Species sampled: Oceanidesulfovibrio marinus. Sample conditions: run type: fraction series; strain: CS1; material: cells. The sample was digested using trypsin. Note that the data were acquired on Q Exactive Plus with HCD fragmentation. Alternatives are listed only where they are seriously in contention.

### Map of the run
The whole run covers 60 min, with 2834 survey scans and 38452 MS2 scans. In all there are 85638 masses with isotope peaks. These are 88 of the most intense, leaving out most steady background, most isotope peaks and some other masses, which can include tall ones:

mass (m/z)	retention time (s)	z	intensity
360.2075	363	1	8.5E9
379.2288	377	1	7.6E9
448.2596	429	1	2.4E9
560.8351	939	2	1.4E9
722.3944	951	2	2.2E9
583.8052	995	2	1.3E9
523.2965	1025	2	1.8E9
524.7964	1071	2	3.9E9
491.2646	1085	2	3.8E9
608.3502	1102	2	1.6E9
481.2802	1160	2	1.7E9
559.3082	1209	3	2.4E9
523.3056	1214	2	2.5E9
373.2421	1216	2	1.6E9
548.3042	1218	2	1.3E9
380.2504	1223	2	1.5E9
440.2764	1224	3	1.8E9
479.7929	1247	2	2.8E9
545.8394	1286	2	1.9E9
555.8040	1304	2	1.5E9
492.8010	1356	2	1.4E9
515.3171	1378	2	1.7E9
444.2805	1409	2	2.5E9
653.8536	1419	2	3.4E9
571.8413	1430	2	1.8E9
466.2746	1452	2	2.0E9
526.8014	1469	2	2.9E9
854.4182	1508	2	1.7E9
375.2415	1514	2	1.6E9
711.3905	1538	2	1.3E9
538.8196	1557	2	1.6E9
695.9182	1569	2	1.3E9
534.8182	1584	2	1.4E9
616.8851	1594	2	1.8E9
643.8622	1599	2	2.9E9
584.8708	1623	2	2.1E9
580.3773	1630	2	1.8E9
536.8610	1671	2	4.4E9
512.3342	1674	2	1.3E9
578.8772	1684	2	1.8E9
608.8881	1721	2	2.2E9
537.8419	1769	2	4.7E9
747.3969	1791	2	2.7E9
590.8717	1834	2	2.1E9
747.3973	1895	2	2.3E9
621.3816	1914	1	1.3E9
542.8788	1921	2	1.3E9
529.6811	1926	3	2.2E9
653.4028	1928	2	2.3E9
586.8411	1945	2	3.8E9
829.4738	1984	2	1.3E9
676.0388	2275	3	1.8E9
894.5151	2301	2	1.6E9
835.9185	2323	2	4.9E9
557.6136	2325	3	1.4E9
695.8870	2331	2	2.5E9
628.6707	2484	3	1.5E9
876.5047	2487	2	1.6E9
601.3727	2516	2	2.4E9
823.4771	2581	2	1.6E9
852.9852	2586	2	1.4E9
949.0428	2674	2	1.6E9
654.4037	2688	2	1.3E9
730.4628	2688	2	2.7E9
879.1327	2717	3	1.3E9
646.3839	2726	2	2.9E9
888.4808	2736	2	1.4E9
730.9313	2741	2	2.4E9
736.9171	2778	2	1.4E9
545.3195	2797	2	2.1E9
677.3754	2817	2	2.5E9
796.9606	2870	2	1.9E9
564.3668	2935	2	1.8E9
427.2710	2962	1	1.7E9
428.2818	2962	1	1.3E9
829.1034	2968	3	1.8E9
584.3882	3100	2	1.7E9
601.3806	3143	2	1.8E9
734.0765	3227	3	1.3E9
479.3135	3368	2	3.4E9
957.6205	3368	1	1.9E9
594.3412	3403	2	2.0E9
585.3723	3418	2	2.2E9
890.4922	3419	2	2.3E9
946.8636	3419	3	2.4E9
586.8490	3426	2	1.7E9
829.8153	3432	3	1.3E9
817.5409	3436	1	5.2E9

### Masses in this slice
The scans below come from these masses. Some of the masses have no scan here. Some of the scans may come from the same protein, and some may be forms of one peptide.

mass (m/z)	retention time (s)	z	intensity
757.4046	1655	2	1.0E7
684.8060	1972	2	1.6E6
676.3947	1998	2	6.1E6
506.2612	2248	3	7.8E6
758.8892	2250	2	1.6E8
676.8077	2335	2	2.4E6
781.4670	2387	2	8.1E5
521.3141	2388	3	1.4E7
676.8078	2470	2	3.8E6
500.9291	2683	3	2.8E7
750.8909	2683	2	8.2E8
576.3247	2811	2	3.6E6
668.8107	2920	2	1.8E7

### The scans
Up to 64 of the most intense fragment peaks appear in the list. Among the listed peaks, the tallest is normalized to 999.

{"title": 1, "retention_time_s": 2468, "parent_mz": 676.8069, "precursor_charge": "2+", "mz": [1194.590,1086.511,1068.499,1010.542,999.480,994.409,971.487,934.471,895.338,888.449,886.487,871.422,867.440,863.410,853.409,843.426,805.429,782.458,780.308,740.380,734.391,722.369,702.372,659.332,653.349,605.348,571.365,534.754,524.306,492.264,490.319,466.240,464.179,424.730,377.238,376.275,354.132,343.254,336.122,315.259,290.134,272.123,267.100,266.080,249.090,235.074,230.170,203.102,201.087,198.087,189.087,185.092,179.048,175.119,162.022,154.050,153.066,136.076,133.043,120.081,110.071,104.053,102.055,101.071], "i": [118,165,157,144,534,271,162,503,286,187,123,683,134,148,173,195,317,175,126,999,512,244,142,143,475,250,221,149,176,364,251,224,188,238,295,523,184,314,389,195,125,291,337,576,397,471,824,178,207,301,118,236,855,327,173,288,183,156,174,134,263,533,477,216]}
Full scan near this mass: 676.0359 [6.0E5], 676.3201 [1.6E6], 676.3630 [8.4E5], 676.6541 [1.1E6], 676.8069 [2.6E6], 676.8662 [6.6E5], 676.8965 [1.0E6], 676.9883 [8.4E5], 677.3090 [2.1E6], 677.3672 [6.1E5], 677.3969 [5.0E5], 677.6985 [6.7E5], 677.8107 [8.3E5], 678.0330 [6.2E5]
Candidate peptides:
  (+229.16)-FFESMQSM(+15.99)T, very high, 99%
Protein: Uncharacterized protein (DQK91_14245, A0A6P1ZEN1)
Interpreted peaks:
ion	m/z
b4	740.380
cleaved tag	230.170
b5	871.422
b6	999.480
imm. M	104.053
y1-18	102.055
b3	653.349
y2-18	249.090
y3-18	336.122
y2	267.100
b1	377.238
b4-18	722.369
imm. Q	101.071
a5	843.426
y4-18	464.179
y3	354.132
y2-64	203.102
b2	524.306
b5-18	853.409
b7	1086.511
a6	971.487
b7-18	1068.499
imm. F	120.081
y3-64	290.134

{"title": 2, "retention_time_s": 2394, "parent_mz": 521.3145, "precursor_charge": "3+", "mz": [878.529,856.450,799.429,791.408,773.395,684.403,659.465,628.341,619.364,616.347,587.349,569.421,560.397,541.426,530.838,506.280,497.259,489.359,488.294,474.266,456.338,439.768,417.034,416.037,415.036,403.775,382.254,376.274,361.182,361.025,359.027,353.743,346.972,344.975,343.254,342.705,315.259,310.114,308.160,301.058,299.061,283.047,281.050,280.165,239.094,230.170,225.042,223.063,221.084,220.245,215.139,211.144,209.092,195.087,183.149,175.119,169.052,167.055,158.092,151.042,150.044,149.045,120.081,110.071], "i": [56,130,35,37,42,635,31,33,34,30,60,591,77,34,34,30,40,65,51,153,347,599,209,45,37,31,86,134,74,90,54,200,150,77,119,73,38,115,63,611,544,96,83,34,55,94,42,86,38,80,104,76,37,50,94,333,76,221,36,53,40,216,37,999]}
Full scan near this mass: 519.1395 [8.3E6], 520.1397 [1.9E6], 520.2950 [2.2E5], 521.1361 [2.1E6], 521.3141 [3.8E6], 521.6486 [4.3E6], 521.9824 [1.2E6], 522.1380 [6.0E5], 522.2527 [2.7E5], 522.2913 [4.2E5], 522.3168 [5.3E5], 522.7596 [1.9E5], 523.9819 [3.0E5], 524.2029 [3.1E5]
Candidate peptides:
  (+229.16)-IILHGDPLLADR, very high, 99%
Protein: PD-(D/E)XK nuclease family protein (E8L03_05775, A0ABX6NFE1)
Interpreted peaks:
ion	m/z
imm. H	110.071
y6	684.403
b6^2	439.768
b3	569.421
b2	456.338
y1	175.119
b4^2	353.743
y4	474.266
y8	856.450
b1	343.254
internal HGD	310.114
internal PL-28	183.149
cleaved tag	230.170
b5^2	382.254
internal PL	211.144
y3	361.182
y6^2	342.705
y5	587.349
b6	878.529
b7^2	488.294
internal HG	195.087
y9^2	497.259
a1	315.259
y1-17	158.092
y7	799.429
a3	541.426

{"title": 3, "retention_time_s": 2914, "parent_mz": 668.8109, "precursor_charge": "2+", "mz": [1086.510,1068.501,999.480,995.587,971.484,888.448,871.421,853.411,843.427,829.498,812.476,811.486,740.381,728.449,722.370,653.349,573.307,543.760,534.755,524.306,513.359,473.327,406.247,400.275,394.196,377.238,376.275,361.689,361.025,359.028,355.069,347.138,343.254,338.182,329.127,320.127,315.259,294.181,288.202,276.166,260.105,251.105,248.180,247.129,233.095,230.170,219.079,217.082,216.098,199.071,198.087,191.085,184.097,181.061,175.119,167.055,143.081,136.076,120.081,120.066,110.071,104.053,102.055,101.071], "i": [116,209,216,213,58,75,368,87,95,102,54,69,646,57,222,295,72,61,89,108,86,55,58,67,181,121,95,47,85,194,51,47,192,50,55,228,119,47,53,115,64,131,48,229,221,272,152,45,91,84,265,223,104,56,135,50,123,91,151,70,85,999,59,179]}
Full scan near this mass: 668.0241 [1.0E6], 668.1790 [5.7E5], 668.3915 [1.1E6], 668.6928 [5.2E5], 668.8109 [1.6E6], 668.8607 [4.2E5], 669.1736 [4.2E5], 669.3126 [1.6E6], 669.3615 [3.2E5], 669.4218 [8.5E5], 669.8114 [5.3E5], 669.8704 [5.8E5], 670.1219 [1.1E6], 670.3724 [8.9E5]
Compared with scan 1, this peptide measures about 15.99 Da lighter. Shared peaks include scan 1's b1, b2, b3, b4, b5, b6 and b7. Shifted by that mass: that scan's y2 to 251.105.
Candidate peptides:
  (+229.16)-FFESMQSMT, very high, 99%
Protein: Uncharacterized protein (DQK91_14245, A0A6P1ZEN1)
Interpreted peaks:
ion	m/z
imm. M	104.053
b4	740.381
b5	871.421
b3	653.349
cleaved tag	230.170
internal QS-18	198.087
y3-18	320.127
internal SM-28	191.085
b4-18	722.370
y2-18	233.095
b6	999.480
b7-18	1068.501
imm. Q	101.071
internal SM	219.079
imm. F	120.081
y2	251.105
b1	377.238
b7	1086.510
b2	524.306
a5	843.427
internal QS	216.098
b5-18	853.411
internal ES-18	199.071
y1	120.066
internal MQ	260.105
y1-18	102.055
a6	971.484
internal SMQ-18	329.127
internal SMQ	347.138
internal ES	217.082

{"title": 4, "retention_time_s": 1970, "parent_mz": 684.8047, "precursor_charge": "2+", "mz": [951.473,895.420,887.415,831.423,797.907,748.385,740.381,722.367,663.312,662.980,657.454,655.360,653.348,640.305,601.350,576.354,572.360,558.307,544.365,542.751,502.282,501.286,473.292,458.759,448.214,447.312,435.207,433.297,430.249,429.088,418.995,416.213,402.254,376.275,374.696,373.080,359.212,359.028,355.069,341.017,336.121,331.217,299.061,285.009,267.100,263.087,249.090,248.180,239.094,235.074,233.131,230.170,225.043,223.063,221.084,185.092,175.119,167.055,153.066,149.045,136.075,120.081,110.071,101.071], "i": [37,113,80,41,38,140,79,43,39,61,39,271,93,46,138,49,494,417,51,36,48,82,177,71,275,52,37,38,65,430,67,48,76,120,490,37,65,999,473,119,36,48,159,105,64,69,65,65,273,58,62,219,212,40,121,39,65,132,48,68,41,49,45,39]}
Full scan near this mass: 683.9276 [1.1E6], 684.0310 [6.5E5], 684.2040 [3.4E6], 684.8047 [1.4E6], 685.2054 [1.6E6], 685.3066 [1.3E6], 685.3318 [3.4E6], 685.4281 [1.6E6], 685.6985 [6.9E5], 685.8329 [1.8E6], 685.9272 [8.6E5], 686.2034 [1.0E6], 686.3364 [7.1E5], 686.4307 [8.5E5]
Relative to scan 1, this peptide measures about 16.00 Da heavier. The peaks in common include that scan's b3, b4 and y2. Shifted by that mass: scan 1's b5 to 887.415.
Candidate peptides:
  (+229.16)-FFESM(+15.99)QSM(+15.99)T, high, 90%
Protein: Uncharacterized protein (DQK91_14245, A0A6P1ZEN1)
Interpreted peaks:
ion	m/z
cleaved tag	230.170
b3	653.348
b5	887.415
b4	740.381
y2-18	249.090
y2	267.100
imm. F	120.081
b4-18	722.367
imm. Q	101.071
b6-64	951.473
y3-18	336.121
Probable second peptide in the scan: (+229.16)-ASNVM(+15.99)M(+15.99)IVDE [z=2] - y2 263.087, b3 502.282, b4 601.350, b5 748.385, b6 895.420

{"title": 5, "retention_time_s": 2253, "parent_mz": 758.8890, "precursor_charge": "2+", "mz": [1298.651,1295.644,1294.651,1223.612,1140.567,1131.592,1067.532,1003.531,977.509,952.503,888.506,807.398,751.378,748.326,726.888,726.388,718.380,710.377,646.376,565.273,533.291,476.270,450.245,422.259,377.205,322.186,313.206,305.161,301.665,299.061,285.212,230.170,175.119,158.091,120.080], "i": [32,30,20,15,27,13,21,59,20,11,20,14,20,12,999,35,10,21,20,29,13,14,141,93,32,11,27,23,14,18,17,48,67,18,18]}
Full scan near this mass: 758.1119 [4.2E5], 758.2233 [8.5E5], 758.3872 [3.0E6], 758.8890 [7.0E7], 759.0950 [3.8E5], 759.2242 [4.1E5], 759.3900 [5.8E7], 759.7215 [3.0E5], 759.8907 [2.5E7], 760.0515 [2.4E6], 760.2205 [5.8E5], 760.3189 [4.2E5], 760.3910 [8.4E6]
Candidate peptides:
  (+229.16)-M(+15.99)YGILEDQFR, very high, 99%
Protein: Small ribosomal subunit protein uS4 (rpsD, A0A6P1ZCP6)
Interpreted peaks:
ion	m/z
prec-64^2	726.888
y3	450.245
y1	175.119
b7-64	1003.531
cleaved tag	230.170
b1	377.205
y4	565.273
y9	1140.567
y2-17	305.161
b4	710.377
b7	1067.532
y8	977.509
b6-64	888.506
b4-64	646.376
imm. F	120.080
y1-17	158.091
y6	807.398
b2-64	476.270
b3-64	533.291
b8-64	1131.592
b6	952.503
y2	322.186

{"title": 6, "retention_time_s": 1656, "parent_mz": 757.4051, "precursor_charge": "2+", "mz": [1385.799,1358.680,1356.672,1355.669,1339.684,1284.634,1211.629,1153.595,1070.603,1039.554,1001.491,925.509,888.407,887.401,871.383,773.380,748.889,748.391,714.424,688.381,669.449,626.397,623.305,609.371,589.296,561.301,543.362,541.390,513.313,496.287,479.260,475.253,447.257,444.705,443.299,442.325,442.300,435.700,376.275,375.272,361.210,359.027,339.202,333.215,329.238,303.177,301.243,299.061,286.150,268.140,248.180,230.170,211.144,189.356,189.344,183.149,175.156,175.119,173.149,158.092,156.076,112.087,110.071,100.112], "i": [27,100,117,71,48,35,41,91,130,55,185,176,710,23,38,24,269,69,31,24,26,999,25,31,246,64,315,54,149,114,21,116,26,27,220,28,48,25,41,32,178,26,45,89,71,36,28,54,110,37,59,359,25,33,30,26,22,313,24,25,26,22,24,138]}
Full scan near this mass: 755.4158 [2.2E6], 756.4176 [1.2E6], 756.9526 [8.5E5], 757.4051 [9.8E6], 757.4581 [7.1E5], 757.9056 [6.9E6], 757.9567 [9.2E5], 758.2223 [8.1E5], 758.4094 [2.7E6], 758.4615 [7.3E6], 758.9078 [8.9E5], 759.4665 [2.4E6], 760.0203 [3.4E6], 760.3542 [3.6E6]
Candidate peptides:
  (+229.16)-MNNPSDLPIQR, very high, 99%
Protein: HTH marR-type domain-containing protein (DQK91_17625, A0A6P1ZCS6)
Interpreted peaks:
ion	m/z
y5	626.397
b6	888.407
cleaved tag	230.170
y1	175.119
prec-17^2	748.889
b3	589.296
b7	1001.491
b1	361.210
y8	925.509
y4	513.313
b2	475.253
y4-17	496.287
y2-17	286.150
y10	1153.595
a1	333.215
prec-18^2	748.391
a3	561.301
y9	1039.554
b10	1339.684
internal PIQ	339.202
b9	1211.629
b6-17	871.383
y2	303.177
y5-17	609.371
internal LP-28	183.149
a2	447.257
internal LP	211.144
y1-17	158.092
b5	773.380
imm. R-17	112.087

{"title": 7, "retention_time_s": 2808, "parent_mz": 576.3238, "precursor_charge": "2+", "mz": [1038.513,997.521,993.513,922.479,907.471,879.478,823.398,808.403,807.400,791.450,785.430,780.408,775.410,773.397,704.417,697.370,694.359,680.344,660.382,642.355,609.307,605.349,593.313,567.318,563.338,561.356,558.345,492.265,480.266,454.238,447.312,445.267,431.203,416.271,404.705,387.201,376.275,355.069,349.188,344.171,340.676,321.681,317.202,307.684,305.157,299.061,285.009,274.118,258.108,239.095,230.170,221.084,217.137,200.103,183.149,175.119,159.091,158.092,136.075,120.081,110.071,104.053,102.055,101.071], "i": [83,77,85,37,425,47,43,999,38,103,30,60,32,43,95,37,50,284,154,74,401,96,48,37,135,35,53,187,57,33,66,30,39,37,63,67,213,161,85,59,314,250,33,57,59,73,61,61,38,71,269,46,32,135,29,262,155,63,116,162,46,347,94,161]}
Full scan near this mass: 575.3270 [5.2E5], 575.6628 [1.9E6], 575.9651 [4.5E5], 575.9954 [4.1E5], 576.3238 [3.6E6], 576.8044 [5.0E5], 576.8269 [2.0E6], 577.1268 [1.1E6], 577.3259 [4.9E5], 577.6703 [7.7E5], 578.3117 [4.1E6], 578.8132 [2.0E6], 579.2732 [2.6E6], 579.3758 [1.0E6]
Candidate peptides:
  (+229.16)-FDLVSWR, very high, 99%
Protein: PD-(D/E)XK nuclease family protein (E8L03_05775, A0ABX6NFE1)
Interpreted peaks:
ion	m/z
cleaved tag	230.170
y1	175.119
b2	492.265
imm. F	120.081
imm. W	159.091
y5	660.382
b5	791.450
b3	605.349
b4	704.417
y1-17	158.092
y2-17	344.171
y3-17	431.203
prec-18^2	567.318
y6	775.410

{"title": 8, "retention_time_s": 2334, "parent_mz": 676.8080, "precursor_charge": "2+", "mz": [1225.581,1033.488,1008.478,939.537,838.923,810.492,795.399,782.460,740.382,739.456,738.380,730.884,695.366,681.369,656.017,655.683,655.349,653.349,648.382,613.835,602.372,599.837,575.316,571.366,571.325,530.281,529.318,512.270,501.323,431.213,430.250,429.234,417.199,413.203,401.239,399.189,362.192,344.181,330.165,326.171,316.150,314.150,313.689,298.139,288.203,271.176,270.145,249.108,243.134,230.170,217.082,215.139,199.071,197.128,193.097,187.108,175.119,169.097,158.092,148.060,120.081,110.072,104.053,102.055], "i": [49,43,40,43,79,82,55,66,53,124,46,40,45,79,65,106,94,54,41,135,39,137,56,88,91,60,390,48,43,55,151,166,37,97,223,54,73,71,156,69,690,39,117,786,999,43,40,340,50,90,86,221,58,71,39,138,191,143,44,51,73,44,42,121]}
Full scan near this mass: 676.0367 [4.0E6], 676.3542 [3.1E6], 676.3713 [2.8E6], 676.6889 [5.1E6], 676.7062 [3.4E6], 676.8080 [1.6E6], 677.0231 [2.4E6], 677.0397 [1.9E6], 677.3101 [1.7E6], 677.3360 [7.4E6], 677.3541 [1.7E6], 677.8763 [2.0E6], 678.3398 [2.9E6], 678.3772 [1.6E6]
Candidate peptides:
  (+229.16)-FFESM(+15.99)QSMT, low, 55%
  (+229.16)-FFESMQSM(+15.99)T, very low, 35%
The site of the modification is ambiguous.
Protein: Uncharacterized protein (DQK91_14245, A0A6P1ZEN1)
Interpreted peaks for the first candidate:
ion	m/z
y1-18	102.055
cleaved tag	230.170
imm. F	120.081
b3	653.349
b4	740.382
imm. M	104.053

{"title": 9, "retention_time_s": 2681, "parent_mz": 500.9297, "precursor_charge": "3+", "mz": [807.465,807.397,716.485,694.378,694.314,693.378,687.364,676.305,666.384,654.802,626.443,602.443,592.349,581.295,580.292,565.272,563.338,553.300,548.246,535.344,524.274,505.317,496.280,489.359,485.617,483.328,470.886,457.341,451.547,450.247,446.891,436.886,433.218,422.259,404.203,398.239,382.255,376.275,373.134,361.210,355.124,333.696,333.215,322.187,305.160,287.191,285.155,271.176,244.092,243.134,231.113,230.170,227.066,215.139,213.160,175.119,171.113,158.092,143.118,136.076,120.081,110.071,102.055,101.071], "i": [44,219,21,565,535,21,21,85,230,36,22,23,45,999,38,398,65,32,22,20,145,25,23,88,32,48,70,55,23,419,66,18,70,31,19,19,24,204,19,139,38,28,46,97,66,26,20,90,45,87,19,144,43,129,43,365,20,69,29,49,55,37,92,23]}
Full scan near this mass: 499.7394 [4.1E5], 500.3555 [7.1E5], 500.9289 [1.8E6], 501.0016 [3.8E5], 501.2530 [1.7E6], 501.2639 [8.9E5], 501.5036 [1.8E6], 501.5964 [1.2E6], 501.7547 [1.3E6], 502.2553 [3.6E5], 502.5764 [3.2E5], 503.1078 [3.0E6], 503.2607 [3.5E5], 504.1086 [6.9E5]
Relative to scan 5, this peptide measures about 16.00 Da lighter. The peaks in common include that scan's y1, y2, y3, y4 and y6. Moved by the same mass: that scan's b1 to 361.210, b4 to 694.378.
Candidate peptides:
  (+229.16)-MYGILEDQFR, very high, 99%
Protein: Small ribosomal subunit protein uS4 (rpsD, A0A6P1ZCP6)
Interpreted peaks:
ion	m/z
b3	581.295
b4	694.378
y5	694.314
y3	450.247
y4	565.272
y1	175.119
a4	666.384
y6	807.397
b2	524.274
cleaved tag	230.170
b1	361.210
internal LE-28	215.139
y2	322.187
imm. E	102.055
internal LE	243.134
y5-18	676.305
y3-17	433.218
y1-17	158.092
y2-17	305.160
imm. F	120.081
imm. Y	136.076
a1	333.215
internal DQ	244.092
b5	807.465
internal EDQ-18	355.124
a3	553.300
internal GI-28	143.118
imm. Q	101.071
a2	496.280
y4-17	548.246
internal GI	171.113
internal EDQ	373.134
y6^2	404.203

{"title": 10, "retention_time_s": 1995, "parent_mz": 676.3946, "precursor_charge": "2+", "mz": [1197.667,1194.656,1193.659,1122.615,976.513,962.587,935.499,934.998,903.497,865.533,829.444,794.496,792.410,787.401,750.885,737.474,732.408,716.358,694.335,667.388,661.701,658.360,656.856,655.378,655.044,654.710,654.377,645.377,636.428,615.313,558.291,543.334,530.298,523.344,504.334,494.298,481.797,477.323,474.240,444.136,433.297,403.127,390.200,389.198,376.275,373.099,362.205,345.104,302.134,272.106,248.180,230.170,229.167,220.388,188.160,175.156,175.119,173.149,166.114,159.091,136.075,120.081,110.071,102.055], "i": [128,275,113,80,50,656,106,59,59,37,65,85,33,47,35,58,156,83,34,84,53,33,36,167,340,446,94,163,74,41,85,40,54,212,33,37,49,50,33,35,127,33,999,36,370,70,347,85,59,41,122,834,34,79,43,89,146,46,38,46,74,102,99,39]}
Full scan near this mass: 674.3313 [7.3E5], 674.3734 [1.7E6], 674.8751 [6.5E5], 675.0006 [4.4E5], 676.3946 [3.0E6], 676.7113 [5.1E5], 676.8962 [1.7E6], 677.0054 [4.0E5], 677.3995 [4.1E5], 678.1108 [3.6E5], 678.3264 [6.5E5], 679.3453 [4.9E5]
Candidate peptides:
  (+229.16)-C(+57.02)PAGTIFK(+229.16), very high, 99%
Protein: Uncharacterized protein (DQK91_14245, A0A6P1ZEN1)
Interpreted peaks:
ion	m/z
b1	390.200
cleaved tag	230.170
y7	962.587
y1	376.275
a1	362.205
y2	523.344
imm. F	120.081
b3	558.291
y5	794.496
prec-18^2	667.388
b5	716.358
y3	636.428
b6	829.444
y4	737.474
a3	530.298
b7	976.513
y7^2	481.797
b4	615.313
y6	865.533

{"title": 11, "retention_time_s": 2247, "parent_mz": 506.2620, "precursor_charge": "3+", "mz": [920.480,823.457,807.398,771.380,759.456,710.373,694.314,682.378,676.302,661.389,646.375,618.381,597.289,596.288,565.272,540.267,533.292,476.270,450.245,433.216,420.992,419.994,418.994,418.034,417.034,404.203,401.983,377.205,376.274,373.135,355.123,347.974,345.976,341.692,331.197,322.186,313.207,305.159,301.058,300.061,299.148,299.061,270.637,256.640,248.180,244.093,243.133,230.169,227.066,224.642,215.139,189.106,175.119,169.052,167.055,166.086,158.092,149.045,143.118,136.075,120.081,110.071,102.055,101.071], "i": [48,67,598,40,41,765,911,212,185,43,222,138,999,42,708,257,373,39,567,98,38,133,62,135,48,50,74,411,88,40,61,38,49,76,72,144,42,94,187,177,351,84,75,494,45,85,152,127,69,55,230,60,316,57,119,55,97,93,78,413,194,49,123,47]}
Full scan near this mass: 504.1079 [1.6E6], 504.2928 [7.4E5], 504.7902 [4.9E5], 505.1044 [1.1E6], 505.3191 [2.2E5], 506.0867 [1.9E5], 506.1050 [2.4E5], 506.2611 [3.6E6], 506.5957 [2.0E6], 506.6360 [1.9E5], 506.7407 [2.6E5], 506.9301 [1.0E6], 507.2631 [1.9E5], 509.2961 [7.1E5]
Same neutral mass as scan 5, in a different charge state and at about the same time. Recurring here: that scan's b1, b4, y1, y2, y3, y4 and y6.
Candidate peptides:
  (+229.16)-M(+15.99)YGILEDQFR, very high, 99%
Protein: Small ribosomal subunit protein uS4 (rpsD, A0A6P1ZCP6)
Interpreted peaks:
ion	m/z
b3	597.289
y5	694.314
b4	710.373
y4	565.272
y6	807.398
y3	450.245
imm. Y	136.075
b1	377.205
b3-64	533.292
y1	175.119
b2	540.267
internal LE-28	215.139
b4-64	646.375
a4	682.378
imm. F	120.081
y5-18	676.302
internal LE	243.133
y2	322.186
cleaved tag	230.169
imm. E	102.055
y3-17	433.216
y1-17	158.092
y2-17	305.159
internal DQ	244.093
b5	823.457
internal EDQ-18	355.123
y6^2	404.203
y7	920.480
imm. Q	101.071
b5-64	759.456
internal EDQ	373.135
b2-64	476.270

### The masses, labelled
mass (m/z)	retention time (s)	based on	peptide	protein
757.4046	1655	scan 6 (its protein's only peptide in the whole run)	(+229.16)-MNNPSDLPIQR	HTH marR-type domain-containing protein (A0A6P1ZCS6) (rests on one peptide)
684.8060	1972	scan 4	(+229.16)-FFESM(+15.99)QSM(+15.99)T	Uncharacterized protein (A0A6P1ZEN1)
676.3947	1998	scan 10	(+229.16)-C(+57.02)PAGTIFK(+229.16)	Uncharacterized protein (A0A6P1ZEN1)
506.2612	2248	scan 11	(+229.16)-M(+15.99)YGILEDQFR	rpsD
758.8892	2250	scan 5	(+229.16)-M(+15.99)YGILEDQFR	rpsD
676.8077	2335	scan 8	(+229.16)-FFESM(+15.99)QSMT (site uncertain)	Uncharacterized protein (A0A6P1ZEN1)
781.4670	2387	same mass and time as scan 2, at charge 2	(+229.16)-IILHGDPLLADR	PD-(D/E)XK nuclease family protein (A0ABX6NFE1)
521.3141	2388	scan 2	(+229.16)-IILHGDPLLADR	PD-(D/E)XK nuclease family protein (A0ABX6NFE1)
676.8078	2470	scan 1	(+229.16)-FFESMQSM(+15.99)T	Uncharacterized protein (A0A6P1ZEN1)
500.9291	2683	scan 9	(+229.16)-MYGILEDQFR	rpsD
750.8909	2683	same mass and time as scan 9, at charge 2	(+229.16)-MYGILEDQFR	rpsD
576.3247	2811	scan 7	(+229.16)-FDLVSWR	PD-(D/E)XK nuclease family protein (A0ABX6NFE1)
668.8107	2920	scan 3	(+229.16)-FFESMQSMT	Uncharacterized protein (A0A6P1ZEN1)

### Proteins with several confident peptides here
- Scans 1, 3, 4, 8 and 10: 2 peptides of Uncharacterized protein (DQK91_14245, A0A6P1ZEN1). These scans cover residues 48-55 and 89-97 of its 97 residues.
- Scans 2 and 7: 2 peptides of PD-(D/E)XK nuclease family protein (E8L03_05775, A0ABX6NFE1). These scans cover residues 6-12 and 239-250 of its 1012 residues.